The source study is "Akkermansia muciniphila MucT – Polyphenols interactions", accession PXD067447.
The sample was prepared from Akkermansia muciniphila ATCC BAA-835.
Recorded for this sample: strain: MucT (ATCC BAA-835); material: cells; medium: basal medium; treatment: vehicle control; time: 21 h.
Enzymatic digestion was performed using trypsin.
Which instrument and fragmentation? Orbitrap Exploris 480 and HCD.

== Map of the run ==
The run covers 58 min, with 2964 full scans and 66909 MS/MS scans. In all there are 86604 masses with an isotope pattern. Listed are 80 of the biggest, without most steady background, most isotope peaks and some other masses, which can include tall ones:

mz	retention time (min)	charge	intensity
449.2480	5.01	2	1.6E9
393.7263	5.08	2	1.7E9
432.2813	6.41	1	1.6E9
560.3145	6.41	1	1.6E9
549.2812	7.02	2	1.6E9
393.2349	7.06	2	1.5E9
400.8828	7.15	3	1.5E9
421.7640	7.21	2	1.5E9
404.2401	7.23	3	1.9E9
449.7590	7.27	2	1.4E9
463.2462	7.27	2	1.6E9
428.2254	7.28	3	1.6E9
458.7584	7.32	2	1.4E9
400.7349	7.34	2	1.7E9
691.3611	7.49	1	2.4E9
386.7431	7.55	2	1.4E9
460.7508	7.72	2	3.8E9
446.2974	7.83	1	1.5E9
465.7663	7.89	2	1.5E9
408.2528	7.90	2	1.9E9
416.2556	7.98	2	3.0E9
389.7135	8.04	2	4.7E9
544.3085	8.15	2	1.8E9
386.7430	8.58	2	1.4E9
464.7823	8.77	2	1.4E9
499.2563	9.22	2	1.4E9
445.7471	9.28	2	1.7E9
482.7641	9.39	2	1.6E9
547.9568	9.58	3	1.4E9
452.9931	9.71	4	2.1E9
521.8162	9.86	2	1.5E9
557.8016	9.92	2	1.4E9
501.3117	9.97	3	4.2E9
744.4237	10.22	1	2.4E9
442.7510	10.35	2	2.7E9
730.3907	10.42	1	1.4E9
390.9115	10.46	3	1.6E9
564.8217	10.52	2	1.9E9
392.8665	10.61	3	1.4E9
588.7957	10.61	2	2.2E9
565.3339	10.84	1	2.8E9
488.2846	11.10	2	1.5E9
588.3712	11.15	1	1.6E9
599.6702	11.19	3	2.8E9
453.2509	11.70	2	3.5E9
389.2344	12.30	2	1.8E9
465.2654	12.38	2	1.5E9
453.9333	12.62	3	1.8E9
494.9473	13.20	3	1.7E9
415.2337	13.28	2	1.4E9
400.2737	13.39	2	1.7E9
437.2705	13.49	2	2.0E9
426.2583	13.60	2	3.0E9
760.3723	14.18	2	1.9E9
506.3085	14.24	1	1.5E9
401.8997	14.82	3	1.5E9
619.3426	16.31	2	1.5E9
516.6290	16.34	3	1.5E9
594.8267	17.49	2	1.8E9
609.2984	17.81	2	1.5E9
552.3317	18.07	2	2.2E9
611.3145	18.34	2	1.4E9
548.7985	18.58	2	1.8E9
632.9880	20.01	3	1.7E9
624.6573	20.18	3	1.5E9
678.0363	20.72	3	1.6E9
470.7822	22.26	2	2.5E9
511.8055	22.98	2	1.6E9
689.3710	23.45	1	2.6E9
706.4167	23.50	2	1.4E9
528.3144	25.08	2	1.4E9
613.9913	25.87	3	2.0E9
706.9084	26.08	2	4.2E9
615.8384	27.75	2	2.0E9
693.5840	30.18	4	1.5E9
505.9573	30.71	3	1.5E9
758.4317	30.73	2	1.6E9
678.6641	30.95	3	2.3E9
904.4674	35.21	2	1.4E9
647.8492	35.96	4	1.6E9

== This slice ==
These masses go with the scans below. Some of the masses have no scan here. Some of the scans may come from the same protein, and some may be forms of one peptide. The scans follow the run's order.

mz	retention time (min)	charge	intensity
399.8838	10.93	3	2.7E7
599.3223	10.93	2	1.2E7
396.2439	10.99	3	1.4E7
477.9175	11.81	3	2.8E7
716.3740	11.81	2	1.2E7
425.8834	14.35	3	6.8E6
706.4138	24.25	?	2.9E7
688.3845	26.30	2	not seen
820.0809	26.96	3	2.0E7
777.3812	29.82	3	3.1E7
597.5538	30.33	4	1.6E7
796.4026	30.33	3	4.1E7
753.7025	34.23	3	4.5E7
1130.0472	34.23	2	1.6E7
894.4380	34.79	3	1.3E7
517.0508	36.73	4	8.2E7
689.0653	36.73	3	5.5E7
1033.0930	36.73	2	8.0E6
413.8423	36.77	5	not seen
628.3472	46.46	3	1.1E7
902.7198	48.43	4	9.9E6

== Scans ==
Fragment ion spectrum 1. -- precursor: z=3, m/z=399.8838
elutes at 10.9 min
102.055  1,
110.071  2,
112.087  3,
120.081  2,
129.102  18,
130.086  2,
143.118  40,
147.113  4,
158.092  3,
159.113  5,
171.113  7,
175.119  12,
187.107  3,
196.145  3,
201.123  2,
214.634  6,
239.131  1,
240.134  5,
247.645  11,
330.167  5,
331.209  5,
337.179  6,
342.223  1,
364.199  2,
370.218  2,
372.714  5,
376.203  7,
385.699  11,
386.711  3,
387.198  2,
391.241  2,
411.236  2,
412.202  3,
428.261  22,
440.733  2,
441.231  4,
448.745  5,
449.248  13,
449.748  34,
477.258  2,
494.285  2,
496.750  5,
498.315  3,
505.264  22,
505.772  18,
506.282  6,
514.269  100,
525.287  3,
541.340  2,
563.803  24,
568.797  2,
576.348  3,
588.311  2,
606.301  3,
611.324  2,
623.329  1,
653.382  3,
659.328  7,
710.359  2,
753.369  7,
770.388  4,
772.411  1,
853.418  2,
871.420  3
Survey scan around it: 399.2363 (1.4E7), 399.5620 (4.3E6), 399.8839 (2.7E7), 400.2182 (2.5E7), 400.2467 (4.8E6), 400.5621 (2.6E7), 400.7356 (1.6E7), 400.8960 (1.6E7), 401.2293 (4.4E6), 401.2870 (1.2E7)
Top candidate: AVEKFEYRR
Estimated confidence: secure, 99%
Assignments:
ion	m/z
E immonium	102.055
R-NH3 immonium	112.087
F immonium	120.081
a2	143.118
y1-NH3	158.092
b2	171.113
y1	175.119
y3-NH3^2+	239.131
y3^2+	247.645
y8^3+	376.203
y5^2+	385.699
y6-NH3^2+	441.231
y6^2+	449.748
y3-NH3	477.258
y3	494.285
y7-H2O^2+	505.264
y7^2+	514.269
y8^2+	563.803
y4-NH3	606.301
y4	623.329
y5-NH3	753.369
y5	770.388

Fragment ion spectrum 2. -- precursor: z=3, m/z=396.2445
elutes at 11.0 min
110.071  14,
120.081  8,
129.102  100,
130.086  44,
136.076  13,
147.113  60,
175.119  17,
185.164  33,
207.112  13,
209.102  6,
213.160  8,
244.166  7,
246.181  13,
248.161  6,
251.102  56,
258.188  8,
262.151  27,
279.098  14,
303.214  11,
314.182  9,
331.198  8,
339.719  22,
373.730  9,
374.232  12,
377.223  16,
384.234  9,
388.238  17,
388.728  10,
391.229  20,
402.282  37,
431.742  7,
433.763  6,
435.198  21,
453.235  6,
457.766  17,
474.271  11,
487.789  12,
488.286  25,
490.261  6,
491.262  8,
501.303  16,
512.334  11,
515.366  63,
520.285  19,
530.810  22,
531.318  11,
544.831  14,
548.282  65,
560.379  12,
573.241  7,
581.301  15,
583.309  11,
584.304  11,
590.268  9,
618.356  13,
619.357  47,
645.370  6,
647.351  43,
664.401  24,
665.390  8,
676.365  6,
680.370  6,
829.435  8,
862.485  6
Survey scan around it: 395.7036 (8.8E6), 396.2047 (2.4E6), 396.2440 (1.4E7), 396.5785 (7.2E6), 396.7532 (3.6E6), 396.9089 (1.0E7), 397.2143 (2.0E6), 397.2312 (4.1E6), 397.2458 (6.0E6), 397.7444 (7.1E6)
Top candidate: VILDKKIDSR
Estimated confidence: probable, 90%
Assignments:
ion	m/z
y1	175.119
a2	185.164
b2	213.160
y2	262.151
y6^2+	373.730
y8^2+	487.789
y4	490.261
y5	618.356
Probable second peptide in the scan: GRIGKDAMIVK [z=3] - y1 147.113, y2 246.181, b4 384.234, b5 512.334, y6 676.365, b8 829.435

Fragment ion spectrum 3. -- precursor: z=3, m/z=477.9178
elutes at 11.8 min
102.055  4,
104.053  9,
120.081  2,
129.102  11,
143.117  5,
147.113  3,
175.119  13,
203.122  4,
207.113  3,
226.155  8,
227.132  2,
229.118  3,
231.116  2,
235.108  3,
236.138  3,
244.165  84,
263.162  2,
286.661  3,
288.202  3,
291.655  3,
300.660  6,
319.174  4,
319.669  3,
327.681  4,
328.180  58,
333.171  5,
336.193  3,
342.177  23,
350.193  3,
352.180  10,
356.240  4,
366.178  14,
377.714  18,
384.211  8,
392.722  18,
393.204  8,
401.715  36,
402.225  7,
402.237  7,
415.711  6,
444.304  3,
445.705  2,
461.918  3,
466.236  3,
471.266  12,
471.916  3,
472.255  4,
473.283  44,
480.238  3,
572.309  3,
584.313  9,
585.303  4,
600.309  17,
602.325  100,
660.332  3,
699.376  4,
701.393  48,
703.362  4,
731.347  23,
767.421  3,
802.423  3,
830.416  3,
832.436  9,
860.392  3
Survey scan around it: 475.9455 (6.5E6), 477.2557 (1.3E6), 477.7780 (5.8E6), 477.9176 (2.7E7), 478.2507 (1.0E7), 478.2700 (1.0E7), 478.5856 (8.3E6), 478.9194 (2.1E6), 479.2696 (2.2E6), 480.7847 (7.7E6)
Top candidate: RAKDEMVEANLR
Estimated confidence: secure, 99%
Assignments:
ion	m/z
E immonium	102.055
M immonium	104.053
y1	175.119
int MV-CO	203.122
b4-H2O^2+	227.132
int VE	229.118
int MV	231.116
b4^2+	236.138
y2	288.202
b5-H2O^2+	291.655
b5^2+	300.660
b3	356.240
b6^2+	366.178
b7^2+	415.711
b4	471.266
precursor-H2O^3+	471.916
precursor-H2O^3+ M+1	472.255
y4	473.283
b8^2+	480.238
y5-H2O	584.313
y5-NH3	585.303
b5	600.309
y5	602.325
y6	701.393
b6	731.347
a7	802.423
b7	830.416
y7	832.436

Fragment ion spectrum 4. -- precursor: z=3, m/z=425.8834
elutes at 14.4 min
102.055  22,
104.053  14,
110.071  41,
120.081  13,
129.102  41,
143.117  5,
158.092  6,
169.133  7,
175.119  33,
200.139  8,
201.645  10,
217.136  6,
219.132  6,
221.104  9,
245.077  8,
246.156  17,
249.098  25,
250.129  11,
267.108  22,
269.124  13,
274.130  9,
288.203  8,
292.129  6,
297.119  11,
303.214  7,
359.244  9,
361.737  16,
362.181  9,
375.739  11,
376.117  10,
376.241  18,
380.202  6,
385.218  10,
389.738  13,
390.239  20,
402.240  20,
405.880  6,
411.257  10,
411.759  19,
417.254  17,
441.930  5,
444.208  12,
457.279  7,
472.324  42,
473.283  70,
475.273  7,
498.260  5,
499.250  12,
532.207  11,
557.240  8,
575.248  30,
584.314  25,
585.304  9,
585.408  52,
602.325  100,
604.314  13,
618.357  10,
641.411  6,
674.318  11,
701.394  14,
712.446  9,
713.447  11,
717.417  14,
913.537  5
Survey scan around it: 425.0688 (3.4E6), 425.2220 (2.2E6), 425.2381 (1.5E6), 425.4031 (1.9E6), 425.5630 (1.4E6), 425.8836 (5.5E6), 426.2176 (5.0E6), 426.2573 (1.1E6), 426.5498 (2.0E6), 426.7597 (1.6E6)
Compared with scan 3, the neutral mass is about 156.10 Da lighter. Recurring here: that scan's y1, y2, y4, y5 and y6. Moved by the same mass: scan 3's b3 to 200.139 (b2 here), b5 to 444.208 (b4 here), b6 to 575.248 (b5 here), b7 to 674.318 (b6 here).
Top candidate: AKDEMVEANLR
Estimated confidence: secure, 99%
Assignments:
ion	m/z
E immonium	102.055
M immonium	104.053
y1-NH3	158.092
y1	175.119
b2	200.139
y2	288.203
int DEM	376.117
y3-NH3	385.218
b4	444.208
y4	473.283
b5-H2O	557.240
b5	575.248
y5-H2O	584.314
y5-NH3	585.304
y5	602.325
b6	674.318
y6	701.394

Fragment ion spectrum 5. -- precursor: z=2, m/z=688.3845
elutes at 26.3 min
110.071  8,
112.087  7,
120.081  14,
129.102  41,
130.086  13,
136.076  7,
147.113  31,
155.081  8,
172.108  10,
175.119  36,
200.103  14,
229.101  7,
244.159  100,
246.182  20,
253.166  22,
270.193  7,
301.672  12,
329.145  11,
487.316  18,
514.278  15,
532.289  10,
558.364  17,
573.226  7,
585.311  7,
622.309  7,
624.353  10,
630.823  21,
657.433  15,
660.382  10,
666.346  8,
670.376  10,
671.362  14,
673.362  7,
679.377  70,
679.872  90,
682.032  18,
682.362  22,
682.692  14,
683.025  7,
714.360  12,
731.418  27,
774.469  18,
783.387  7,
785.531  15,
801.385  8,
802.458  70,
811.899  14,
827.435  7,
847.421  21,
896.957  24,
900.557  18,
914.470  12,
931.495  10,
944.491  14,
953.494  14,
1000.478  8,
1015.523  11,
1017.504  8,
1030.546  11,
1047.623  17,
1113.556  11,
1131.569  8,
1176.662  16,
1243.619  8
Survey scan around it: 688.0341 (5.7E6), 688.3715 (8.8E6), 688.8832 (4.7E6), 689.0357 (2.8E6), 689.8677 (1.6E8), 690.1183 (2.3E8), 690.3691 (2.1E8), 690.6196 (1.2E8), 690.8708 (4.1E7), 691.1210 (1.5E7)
Top candidate: QAEFDKVAGALVK
Estimated confidence: secure, 99%
Assignments:
ion	m/z
F immonium	120.081
y1-H2O	129.102
y1-NH3	130.086
y1	147.113
a2	172.108
b2	200.103
y2	246.182
b3	329.145
y5	487.316
y6	558.364
b5-H2O	573.226
y12^2+	624.353
y7	657.433
precursor-H2O^2+	679.377
precursor-NH3^2+	679.872
y8	785.531
b7-NH3	801.385
y9	900.557
b10-NH3	1000.478
b10	1017.504
y10	1047.623
b11-NH3	1113.556
y11	1176.662
Probable second peptide in the scan: LRVAGYAAPMTSLEDGVRR [z=3] - y1 175.119, b2 270.193, b6 660.382, b7 731.418, b8 802.458, y8 931.495, b10 1030.546

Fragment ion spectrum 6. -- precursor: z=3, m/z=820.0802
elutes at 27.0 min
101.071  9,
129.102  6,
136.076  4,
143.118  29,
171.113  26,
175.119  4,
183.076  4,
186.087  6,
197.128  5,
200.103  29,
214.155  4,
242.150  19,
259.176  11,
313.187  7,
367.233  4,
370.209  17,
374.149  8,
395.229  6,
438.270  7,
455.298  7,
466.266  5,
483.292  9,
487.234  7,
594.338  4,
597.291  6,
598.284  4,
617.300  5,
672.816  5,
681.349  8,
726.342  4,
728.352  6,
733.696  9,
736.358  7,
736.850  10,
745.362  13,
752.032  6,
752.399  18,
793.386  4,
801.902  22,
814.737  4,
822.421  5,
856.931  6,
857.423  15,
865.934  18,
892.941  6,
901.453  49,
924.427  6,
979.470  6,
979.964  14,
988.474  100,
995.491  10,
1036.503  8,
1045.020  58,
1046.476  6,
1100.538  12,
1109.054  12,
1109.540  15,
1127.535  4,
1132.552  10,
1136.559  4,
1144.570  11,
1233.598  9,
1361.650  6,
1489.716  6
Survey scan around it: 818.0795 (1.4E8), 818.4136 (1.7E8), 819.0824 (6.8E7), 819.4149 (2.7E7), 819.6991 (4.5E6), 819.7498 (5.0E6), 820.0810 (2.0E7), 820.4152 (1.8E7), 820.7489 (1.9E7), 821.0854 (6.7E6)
Top candidate: GLAQLC(pam)AQIQQTHQDASGSFRK
Estimated confidence: probable, 90%
Assignments:
ion	m/z
Q immonium	101.071
y1-H2O	129.102
a2	143.118
b2	171.113
int AQ	200.103
a3	214.155
b3	242.150
int LAQ	313.187
b4	370.209
int C(pam)AQ	374.149
a5	455.298
b5-NH3	466.266
b5	483.292
int AQLC(pam)	487.234
y5	594.338
y11^2+	617.300
y12-NH3^2+	672.816
y13-H2O^2+	736.358
y13-NH3^2+	736.850
y13^2+	745.362
y7	752.399
y14-NH3^2+	793.386
y14^2+	801.902
y15-H2O^2+	856.931
y15-NH3^2+	857.423
y15^2+	865.934
y16-NH3^2+	892.941
y16^2+	901.453
y17-H2O^2+	979.470
y17-NH3^2+	979.964
y17^2+	988.474
y9	995.491
y18-NH3^2+	1036.503
y18^2+	1045.020
y19-NH3^2+	1100.538
y19^2+	1109.054
y10	1132.552
y20^2+	1144.570
y11	1233.598
y12	1361.650
y13	1489.716

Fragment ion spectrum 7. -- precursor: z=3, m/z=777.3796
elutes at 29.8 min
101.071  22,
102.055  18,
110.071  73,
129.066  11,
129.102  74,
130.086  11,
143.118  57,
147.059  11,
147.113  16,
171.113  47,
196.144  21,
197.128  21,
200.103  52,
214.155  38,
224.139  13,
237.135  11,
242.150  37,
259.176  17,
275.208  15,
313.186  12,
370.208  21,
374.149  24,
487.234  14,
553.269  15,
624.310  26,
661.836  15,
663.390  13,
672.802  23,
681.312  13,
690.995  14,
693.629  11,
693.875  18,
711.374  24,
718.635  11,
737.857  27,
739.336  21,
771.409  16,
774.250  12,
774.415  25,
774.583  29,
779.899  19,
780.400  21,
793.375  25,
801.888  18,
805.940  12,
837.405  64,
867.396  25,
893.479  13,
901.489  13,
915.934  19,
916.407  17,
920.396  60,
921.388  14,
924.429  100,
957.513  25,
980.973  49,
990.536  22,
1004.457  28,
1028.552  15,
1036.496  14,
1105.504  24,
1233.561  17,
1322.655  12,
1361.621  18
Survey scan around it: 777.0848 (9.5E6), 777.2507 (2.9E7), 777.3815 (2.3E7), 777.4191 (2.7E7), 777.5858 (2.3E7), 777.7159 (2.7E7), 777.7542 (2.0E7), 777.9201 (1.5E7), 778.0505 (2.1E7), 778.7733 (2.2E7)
Compared with scan 6, the neutral mass is about 128.10 Da lighter. The peaks in common include scan 6's b2, b3 and b4. Moved by the same mass: scan 6's y7 to 624.310 (y6 here), y9 to 867.396 (y8 here), y10 to 1004.457 (y9 here), y11 to 1105.504 (y10 here), y12 to 1233.561 (y11 here).
Top candidate: GLAQLC(pam)AQIQQTHQDASGSFR
Estimated confidence: favoured, 75%
Also possible: something unlisted [outside chance, 25%]
Assignments:
ion	m/z
Q immonium	101.071
H immonium	110.071
a2	143.118
b2	171.113
int AQ	200.103
a3	214.155
b3-H2O	224.139
b3	242.150
int LAQ	313.186
b4	370.208
int C(pam)AQ	374.149
int AQLC(pam)	487.234
y5	553.269
y6	624.310
y12-NH3^2+	672.802
y12^2+	681.312
y13^2+	737.857
y7	739.336
y14-NH3^2+	793.375
y14^2+	801.888
y15^2+	837.405
y8	867.396
y16^2+	924.429
y17^2+	980.973
y9	1004.457
y18-NH3^2+	1036.496
y10	1105.504
y11	1233.561
y12	1361.621

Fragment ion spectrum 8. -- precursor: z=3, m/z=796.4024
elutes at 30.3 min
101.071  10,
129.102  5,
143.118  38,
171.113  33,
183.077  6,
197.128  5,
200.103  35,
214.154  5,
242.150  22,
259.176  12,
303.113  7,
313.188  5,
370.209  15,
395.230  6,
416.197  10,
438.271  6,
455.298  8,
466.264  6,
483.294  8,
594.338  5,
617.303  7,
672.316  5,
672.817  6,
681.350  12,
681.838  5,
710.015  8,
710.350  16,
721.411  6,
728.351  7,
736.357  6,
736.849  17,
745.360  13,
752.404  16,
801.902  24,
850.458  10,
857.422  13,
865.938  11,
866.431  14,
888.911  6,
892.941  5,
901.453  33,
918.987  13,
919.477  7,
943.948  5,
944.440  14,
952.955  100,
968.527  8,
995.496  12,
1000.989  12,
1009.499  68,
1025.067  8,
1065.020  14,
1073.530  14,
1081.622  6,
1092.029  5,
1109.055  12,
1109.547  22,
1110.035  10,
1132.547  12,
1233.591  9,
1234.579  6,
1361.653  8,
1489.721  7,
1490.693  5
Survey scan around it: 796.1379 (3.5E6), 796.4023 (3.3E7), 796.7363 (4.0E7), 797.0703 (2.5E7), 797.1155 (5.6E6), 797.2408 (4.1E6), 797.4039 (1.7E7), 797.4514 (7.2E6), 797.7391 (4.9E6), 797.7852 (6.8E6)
Relative to scan 6, the neutral mass is about 71.03 Da lighter. The peaks in common include that scan's y11, y11^2+, y12, y13, y13^2+, y14^2+, y15^2+ and y16^2+. Moved by the same mass, divided by the ion's charge: that scan's y17^2+ to 952.955, y18^2+ to 1009.499, y19^2+ to 1073.530, y20^2+ to 1109.055.
Top candidate: GLAQLCAQIQQTHQDASGSFRK
Estimated confidence: secure, 99%
Assignments:
ion	m/z
Q immonium	101.071
y1-H2O	129.102
a2	143.118
b2	171.113
int AQ	200.103
a3	214.154
b3	242.150
int CAQ	303.113
int LAQ	313.188
b4	370.209
int AQLC	416.197
a5	455.298
b5-NH3	466.264
b5	483.294
y5	594.338
y11^2+	617.303
y12-H2O^2+	672.316
y12-NH3^2+	672.817
y13-H2O^2+	736.357
y13-NH3^2+	736.849
y13^2+	745.360
y7	752.404
y14^2+	801.902
y15-NH3^2+	857.422
y15^2+	865.938
b17-NH3^2+	888.911
y16-NH3^2+	892.941
y16^2+	901.453
y17-H2O^2+	943.948
y17-NH3^2+	944.440
y17^2+	952.955
y9	995.496
y18-NH3^2+	1000.989
y18^2+	1009.499
y19-NH3^2+	1065.020
y19^2+	1073.530
y20^2+	1109.055
y10	1132.547
y11	1233.591
y12	1361.653
y13	1489.721

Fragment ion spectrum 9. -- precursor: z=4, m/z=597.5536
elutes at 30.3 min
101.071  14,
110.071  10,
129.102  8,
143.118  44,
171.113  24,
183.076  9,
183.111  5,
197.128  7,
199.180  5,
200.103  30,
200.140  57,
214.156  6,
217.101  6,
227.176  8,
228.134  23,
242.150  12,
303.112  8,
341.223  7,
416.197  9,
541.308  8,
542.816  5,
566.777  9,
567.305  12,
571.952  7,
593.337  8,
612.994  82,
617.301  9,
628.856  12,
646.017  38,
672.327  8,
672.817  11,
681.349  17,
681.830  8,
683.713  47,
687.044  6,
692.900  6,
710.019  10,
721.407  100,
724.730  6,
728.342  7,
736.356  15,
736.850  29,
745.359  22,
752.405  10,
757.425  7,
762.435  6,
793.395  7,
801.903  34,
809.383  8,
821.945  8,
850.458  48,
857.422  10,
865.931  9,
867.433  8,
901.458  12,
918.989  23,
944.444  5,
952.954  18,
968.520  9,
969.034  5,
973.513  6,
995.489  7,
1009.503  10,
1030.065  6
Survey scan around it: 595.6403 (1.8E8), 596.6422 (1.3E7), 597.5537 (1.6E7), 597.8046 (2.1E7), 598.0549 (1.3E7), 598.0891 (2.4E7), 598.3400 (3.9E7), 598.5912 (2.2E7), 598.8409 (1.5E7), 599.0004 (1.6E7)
The same neutral mass as scan 8, at another charge and at about the same time. Shared peaks include scan 8's y9, y11^2+, y13^2+, y14^2+, y15^2+, y16^2+, y17^2+ and y18^2+.
Top candidate: GLAQLCAQIQQTHQDASGSFRK
Estimated confidence: secure, 99%
Assignments:
ion	m/z
Q immonium	101.071
H immonium	110.071
y1-H2O	129.102
a2	143.118
b2	171.113
a3	214.156
b3	242.150
int CAQ	303.112
int AQLC	416.197
y10^2+	566.777
y11^2+	617.301
y12-H2O^2+	672.327
y12-NH3^2+	672.817
y13-H2O^2+	736.356
y13-NH3^2+	736.850
y13^2+	745.359
y7	752.405
y14-NH3^2+	793.395
y14^2+	801.903
y15-NH3^2+	857.422
y15^2+	865.931
y8	867.433
y16^2+	901.458
y17-NH3^2+	944.444
y17^2+	952.954
y9	995.489
y18^2+	1009.503

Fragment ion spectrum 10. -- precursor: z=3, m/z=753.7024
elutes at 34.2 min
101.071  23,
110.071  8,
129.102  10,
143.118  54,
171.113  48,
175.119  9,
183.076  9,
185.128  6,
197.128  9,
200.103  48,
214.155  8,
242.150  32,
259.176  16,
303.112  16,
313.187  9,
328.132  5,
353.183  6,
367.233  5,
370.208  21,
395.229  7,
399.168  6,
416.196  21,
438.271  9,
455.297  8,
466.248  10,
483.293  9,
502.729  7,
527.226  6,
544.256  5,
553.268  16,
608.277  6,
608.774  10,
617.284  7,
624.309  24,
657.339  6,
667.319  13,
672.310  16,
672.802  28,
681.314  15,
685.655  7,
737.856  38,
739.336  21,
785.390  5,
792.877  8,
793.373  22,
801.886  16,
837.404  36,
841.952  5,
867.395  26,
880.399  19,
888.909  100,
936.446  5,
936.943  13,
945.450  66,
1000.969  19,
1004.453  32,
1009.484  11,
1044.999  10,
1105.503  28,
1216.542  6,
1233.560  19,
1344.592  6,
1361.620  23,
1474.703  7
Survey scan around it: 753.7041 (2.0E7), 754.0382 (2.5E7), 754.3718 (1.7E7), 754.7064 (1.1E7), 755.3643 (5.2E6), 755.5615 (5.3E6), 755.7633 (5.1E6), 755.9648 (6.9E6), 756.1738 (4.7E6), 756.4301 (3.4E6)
Relative to scan 9, this peptide measures about 128.10 Da lighter. The peaks in common include that scan's b2 and b3. Shifted by that mass, divided by the ion's charge: scan 9's y7 to 624.309 (y6 here), y8 to 739.336 (y7 here), y9 to 867.395 (y8 here), y10^2+ to 502.729 (y9^2+ here), y13^2+ to 681.314 (y12^2+ here).
Top candidate: GLAQLCAQIQQTHQDASGSFR
Estimated confidence: secure, 99%
Assignments:
ion	m/z
Q immonium	101.071
H immonium	110.071
a2	143.118
b2	171.113
y1	175.119
int LA	185.128
int AQ	200.103
a3	214.155
b3	242.150
int CAQ	303.112
int LAQ	313.187
b4-NH3	353.183
b4	370.208
int AQLC	416.196
a5	455.297
b5	483.293
y9^2+	502.729
y5	553.268
y11-H2O^2+	608.277
y11-NH3^2+	608.774
y11^2+	617.284
y6	624.309
b7	657.339
y12-H2O^2+	672.310
y12-NH3^2+	672.802
y12^2+	681.314
y13^2+	737.856
y7	739.336
b8	785.390
y14-H2O^2+	792.877
y14-NH3^2+	793.373
y14^2+	801.886
y15^2+	837.404
y8	867.395
y16-NH3^2+	880.399
y16^2+	888.909
y17-H2O^2+	936.446
y17-NH3^2+	936.943
y17^2+	945.450
y18-NH3^2+	1000.969
y9	1004.453
y18^2+	1009.484
y19^2+	1044.999
y10	1105.503
y11-NH3	1216.542
y11	1233.560
y12-NH3	1344.592
y12	1361.620
y13	1474.703

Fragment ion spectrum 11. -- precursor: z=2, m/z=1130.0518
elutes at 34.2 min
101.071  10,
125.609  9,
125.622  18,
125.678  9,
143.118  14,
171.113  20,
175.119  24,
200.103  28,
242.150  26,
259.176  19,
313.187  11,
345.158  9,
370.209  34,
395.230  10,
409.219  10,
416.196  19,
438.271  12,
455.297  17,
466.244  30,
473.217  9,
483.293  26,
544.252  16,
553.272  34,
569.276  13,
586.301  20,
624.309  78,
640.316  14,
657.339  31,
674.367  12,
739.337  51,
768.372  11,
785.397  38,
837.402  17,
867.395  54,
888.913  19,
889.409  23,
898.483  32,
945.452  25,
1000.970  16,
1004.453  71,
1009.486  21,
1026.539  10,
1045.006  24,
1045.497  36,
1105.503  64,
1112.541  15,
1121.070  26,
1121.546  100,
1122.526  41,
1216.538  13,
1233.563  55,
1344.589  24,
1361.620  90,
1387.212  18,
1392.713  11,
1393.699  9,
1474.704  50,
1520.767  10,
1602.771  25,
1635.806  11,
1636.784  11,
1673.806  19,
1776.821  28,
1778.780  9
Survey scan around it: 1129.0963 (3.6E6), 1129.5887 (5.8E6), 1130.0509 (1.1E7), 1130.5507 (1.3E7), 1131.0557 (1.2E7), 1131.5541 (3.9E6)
Same neutral mass as scan 10, at another charge and at about the same time. The peaks in common include scan 10's y11, y12, y13, y15^2+, y16^2+, y17^2+, y18^2+ and y19^2+.
Top candidate: GLAQLCAQIQQTHQDASGSFR
Estimated confidence: secure, 99%
Assignments:
ion	m/z
Q immonium	101.071
a2	143.118
b2	171.113
y1	175.119
int AQ	200.103
b3	242.150
int LAQ	313.187
int QLC	345.158
b4	370.209
y3	409.219
int AQLC	416.196
a5	455.297
y4	466.244
b5	483.293
y10-H2O^2+	544.252
y5	553.272
b6-NH3	569.276
b6	586.301
y6	624.309
b7-NH3	640.316
b7	657.339
y7	739.337
b8-NH3	768.372
b8	785.397
y15^2+	837.402
y8	867.395
y16^2+	888.913
y16^2+ M+1	889.409
b9	898.483
y17^2+	945.452
y18-NH3^2+	1000.970
y9	1004.453
y18^2+	1009.486
b10	1026.539
y19^2+	1045.006
y10	1105.503
precursor-NH3^2+	1121.546
y11-NH3	1216.538
y11	1233.563
y12-NH3	1344.589
y12	1361.620
b13	1392.713
y13	1474.704
b14	1520.767
y14	1602.771
b15	1635.806
y15	1673.806
y16	1776.821

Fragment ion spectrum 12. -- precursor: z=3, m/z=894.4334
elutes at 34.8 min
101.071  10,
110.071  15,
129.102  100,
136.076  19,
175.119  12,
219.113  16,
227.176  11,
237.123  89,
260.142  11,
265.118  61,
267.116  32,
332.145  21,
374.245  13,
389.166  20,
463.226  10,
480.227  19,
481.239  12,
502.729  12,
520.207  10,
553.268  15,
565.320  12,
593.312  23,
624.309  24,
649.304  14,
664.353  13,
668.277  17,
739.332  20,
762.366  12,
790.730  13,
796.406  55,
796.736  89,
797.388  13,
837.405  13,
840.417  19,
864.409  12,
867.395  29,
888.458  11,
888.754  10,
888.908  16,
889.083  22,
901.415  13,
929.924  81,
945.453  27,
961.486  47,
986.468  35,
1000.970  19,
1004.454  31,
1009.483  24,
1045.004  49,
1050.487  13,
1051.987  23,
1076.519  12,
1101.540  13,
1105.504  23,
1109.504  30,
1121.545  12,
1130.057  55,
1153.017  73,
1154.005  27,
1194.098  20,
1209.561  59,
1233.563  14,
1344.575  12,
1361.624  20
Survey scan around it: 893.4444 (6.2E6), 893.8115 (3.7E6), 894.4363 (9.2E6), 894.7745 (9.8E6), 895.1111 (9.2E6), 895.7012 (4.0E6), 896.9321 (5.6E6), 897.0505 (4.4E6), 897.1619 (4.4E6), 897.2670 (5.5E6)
Relative to scan 11, the neutral mass is about 422.19 Da heavier. The peaks in common include that scan's y10, y11, y12, y15^2+, y16^2+, y17^2+, y18^2+ and y19^2+. Moved by the same mass: that scan's b2 to 593.312 (b5 here), b3 to 664.353 (b6 here).
Top candidate: YMKGLAQLCAQIQQTHQDASGSFR
Estimated confidence: secure, 99%
Assignments:
ion	m/z
Q immonium	101.071
H immonium	110.071
Y immonium	136.076
y1	175.119
a2	267.116
b4	480.227
y9^2+	502.729
y5	553.268
a5	565.320
b5	593.312
y6	624.309
b6	664.353
y7	739.332
y22^3+	796.406
y22^3+ M+1	796.736
y15^2+	837.405
y8	867.395
b8-NH3	888.458
precursor-NH3^3+	888.754
y16^2+	888.908
precursor-NH3^3+ M+1	889.083
y17^2+	945.453
y18-NH3^2+	1000.970
y9	1004.454
y18^2+	1009.483
y19^2+	1045.004
y20^2+	1101.540
y10	1105.504
y21-NH3^2+	1121.545
y21^2+	1130.057
y22^2+	1194.098
y11	1233.563
y12	1361.624
Probable second peptide in the scan: TYLSDMIGYDMTSKDPSKWGSSGR [z=3] - b2 265.118, y5 463.226, y6 649.304, y9 961.486, y10 1076.519

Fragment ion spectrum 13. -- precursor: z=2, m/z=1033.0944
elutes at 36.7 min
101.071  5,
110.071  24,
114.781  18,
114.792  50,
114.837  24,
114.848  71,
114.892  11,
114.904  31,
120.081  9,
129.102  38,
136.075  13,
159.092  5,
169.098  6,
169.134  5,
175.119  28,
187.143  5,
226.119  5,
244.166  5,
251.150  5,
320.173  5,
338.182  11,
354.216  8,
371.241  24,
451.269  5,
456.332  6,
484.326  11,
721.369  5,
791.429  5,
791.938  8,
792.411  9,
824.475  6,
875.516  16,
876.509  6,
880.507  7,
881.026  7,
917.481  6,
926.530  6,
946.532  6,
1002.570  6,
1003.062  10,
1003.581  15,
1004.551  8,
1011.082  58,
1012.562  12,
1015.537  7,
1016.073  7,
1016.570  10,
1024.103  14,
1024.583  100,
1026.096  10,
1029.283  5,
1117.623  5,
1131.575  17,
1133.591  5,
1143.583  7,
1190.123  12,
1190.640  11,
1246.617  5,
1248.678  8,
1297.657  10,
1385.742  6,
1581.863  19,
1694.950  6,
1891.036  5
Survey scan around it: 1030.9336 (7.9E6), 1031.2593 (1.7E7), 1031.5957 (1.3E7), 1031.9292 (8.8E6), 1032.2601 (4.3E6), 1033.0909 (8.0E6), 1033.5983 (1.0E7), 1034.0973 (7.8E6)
Top candidate: TIRIPVHMIETINKLMR
Estimated confidence: secure, 99%
Assignments:
ion	m/z
H immonium	110.071
y1	175.119
a2	187.143
b3-NH3	354.216
b3	371.241
a4	456.332
b4	484.326
y13^2+	791.429
y13^2+ M+1	791.938
y7	875.516
y8	1004.551
precursor-NH3^2+	1024.583
y10	1248.678
y11	1385.742
y13	1581.863
y14	1694.950

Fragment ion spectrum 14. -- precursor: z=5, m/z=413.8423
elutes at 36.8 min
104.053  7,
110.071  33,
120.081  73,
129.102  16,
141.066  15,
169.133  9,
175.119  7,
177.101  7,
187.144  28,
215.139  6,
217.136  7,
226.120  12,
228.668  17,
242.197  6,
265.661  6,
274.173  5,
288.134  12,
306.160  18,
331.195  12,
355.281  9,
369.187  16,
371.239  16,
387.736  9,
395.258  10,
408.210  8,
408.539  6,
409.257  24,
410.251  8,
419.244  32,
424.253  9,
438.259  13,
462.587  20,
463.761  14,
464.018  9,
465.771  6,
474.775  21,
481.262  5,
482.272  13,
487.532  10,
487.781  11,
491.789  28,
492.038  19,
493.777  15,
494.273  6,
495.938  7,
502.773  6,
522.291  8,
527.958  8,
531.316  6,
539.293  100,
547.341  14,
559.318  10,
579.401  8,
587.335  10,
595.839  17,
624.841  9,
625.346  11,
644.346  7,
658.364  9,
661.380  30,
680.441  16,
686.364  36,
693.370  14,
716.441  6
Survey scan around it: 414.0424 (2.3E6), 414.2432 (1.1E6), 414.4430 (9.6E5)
Top candidate: TIRIPVHMIETINKLMR
Estimated confidence: secure, 99%
Assignments:
ion	m/z
M immonium	104.053
H immonium	110.071
y1	175.119
a2	187.144
b2	215.139
y4-NH3^2+	265.661
y4^2+	274.173
y2	306.160
y5^2+	331.195
b3	371.239
y6^2+	387.736
b7^2+	409.257
y3	419.244
y7^2+	438.259
y11^3+	462.587
b8-H2O^2+	465.771
b8^2+	474.775
int VHMI	481.262
y8-H2O^2+	493.777
y8-NH3^2+	494.273
y8^2+	502.773
y13^3+	527.958
b9^2+	531.316
y4	547.341
y9^2+	559.318
b10-NH3^2+	587.335
b10^2+	595.839
y10^2+	624.841
y10^2+ M+1	625.346
y5-NH3	644.346
y5	661.380
b6	680.441
y11^2+	693.370

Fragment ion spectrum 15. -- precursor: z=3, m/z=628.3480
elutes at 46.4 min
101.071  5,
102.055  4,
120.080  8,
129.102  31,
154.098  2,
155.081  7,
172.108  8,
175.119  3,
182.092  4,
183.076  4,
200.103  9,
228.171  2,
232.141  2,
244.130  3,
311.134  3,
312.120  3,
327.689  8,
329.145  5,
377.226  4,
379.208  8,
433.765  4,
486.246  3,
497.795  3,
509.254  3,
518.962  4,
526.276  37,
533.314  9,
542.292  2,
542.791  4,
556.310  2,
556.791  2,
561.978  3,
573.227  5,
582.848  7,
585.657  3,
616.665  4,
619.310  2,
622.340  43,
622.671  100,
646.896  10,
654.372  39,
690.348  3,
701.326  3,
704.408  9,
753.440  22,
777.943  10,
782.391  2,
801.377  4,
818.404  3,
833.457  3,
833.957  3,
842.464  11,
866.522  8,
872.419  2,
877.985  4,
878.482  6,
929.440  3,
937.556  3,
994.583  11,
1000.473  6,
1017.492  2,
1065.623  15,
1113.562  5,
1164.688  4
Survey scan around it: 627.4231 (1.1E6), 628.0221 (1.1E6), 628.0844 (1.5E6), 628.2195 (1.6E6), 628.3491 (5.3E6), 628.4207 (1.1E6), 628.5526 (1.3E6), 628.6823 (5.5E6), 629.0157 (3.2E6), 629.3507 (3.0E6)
Against scan 5, this peptide measures about 507.27 Da heavier. The peaks in common include that scan's b2, b3 and b10. Shifted by that mass: that scan's y1 to 654.372 (y5 here), y2 to 753.440 (y6 here), y5 to 994.583 (y9 here), y6 to 1065.623 (y10 here), y7 to 1164.688 (y11 here).
Top candidate: QAEFDKVAGALVKFFGR
Estimated confidence: secure, 99%
Assignments:
ion	m/z
a1	101.071
E immonium	102.055
F immonium	120.080
a2	172.108
y1	175.119
b2-H2O	182.092
b2-NH3	183.076
b2	200.103
int KV	228.171
y2	232.141
int DK	244.130
b3-H2O	311.134
b3-NH3	312.120
y5^2+	327.689
b3	329.145
y6^2+	377.226
y3	379.208
y7^2+	433.765
y9^2+	497.795
b10^2+	509.254
y14^3+	518.962
y4	526.276
y10^2+	533.314
b11-H2O^2+	556.791
y15^3+	561.978
b5-H2O	573.227
y11^2+	582.848
y16^3+	585.657
precursor-H2O^3+	622.340
precursor-NH3^3+	622.671
y12^2+	646.896
y5	654.372
b6-H2O	701.326
y13^2+	704.408
y6	753.440
y14^2+	777.943
b7-NH3	801.377
b7	818.404
y15-H2O^2+	833.457
y15-NH3^2+	833.957
y15^2+	842.464
y7	866.522
b8-NH3	872.419
y16^2+	877.985
y16^2+ M+1	878.482
b9-NH3	929.440
y8	937.556
y9	994.583
b10-NH3	1000.473
b10	1017.492
y10	1065.623
b11-NH3	1113.562
y11	1164.688

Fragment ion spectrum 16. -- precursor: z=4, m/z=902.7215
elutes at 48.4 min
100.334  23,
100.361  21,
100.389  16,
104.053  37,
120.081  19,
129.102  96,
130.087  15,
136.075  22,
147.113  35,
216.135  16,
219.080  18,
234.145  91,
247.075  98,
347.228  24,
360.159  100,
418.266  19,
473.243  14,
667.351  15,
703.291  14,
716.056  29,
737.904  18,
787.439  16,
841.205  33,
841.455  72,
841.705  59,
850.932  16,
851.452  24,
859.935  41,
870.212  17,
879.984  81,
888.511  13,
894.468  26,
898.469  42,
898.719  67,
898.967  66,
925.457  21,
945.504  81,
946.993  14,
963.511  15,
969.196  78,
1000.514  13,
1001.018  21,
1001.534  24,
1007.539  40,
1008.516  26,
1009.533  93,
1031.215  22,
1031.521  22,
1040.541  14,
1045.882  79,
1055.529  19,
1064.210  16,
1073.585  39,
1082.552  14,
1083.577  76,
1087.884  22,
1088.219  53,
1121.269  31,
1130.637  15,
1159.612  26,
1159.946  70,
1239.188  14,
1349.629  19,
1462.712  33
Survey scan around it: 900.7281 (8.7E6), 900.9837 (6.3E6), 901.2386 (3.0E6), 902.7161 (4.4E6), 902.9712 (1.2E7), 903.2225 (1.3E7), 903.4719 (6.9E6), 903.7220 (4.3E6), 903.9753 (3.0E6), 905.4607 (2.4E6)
Top candidate: MDILDDPVRMYLKQMGQVSLLTREEEVAISK
Estimated confidence: secure, 99%
Assignments:
ion	m/z
M immonium	104.053
y1-H2O	129.102
y1-NH3	130.087
Y immonium	136.075
y1	147.113
y2-H2O	216.135
a2	219.080
y2	234.145
b2	247.075
y3	347.228
b3	360.159
y4	418.266
b4	473.243
b6	703.291
y19^3+	716.056
y13^2+	737.904
y14^2+	787.439
y29^4+	841.205
y29^4+ M+1	841.455
y29^4+ M+2	841.705
b14-H2O^2+	850.932
b14^2+	859.935
y16^2+	879.984
precursor-NH3^4+	898.469
precursor-NH3^4+ M+1	898.719
precursor-NH3^4+ M+2	898.967
b15^2+	925.457
y17^2+	945.504
y25^3+	969.196
y18-NH3^2+	1001.018
y26^3+	1007.539
y18^2+	1009.533
y27^3+	1045.882
b9	1055.529
b27^3+	1064.210
y19^2+	1073.585
y28^3+	1083.577
b28^3+	1087.884
b28^3+ M+1	1088.219
y29^3+	1121.269
y30^3+	1159.612
y30^3+ M+1	1159.946
b11	1349.629
b12	1462.712

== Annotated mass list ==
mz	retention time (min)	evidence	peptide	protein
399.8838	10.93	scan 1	AVEKFEYRR	sigA
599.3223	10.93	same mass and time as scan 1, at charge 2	AVEKFEYRR	sigA
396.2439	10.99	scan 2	VILDKKIDSR	sigA
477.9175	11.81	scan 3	RAKDEMVEANLR	sigA
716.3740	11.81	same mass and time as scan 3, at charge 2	RAKDEMVEANLR	sigA
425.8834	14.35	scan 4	AKDEMVEANLR	sigA
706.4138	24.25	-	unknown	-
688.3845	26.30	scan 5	QAEFDKVAGALVK	sigA
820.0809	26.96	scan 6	GLAQLC(pam)AQIQQTHQDASGSFRK	sigA
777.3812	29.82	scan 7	GLAQLC(pam)AQIQQTHQDASGSFR (uncertain)	sigA, if the peptide is right
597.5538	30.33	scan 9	GLAQLCAQIQQTHQDASGSFRK	sigA
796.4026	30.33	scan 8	GLAQLCAQIQQTHQDASGSFRK	sigA
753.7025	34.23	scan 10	GLAQLCAQIQQTHQDASGSFR	sigA
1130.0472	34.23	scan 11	GLAQLCAQIQQTHQDASGSFR	sigA
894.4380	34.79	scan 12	YMKGLAQLCAQIQQTHQDASGSFR	sigA
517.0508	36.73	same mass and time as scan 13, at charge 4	TIRIPVHMIETINKLMR	sigA
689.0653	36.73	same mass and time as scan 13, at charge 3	TIRIPVHMIETINKLMR	sigA
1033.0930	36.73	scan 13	TIRIPVHMIETINKLMR	sigA
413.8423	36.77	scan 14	TIRIPVHMIETINKLMR	sigA
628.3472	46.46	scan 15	QAEFDKVAGALVKFFGR	sigA
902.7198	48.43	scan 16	MDILDDPVRMYLKQMGQVSLLTREEEVAISK	sigA

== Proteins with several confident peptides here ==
- Scans 1, 2, 3, 4, 5, 6, 8, 9, 10, 11, 12, 13, 14, 15 and 16: 11 peptides of RNA polymerase sigma factor SigA (sigA, B2UM02). These scans cover residues 237-267, 307-316, 319-343, 358-374, 446-457, 487-495 and 521-537 of its 688 residues. Scan 7 may belong here too.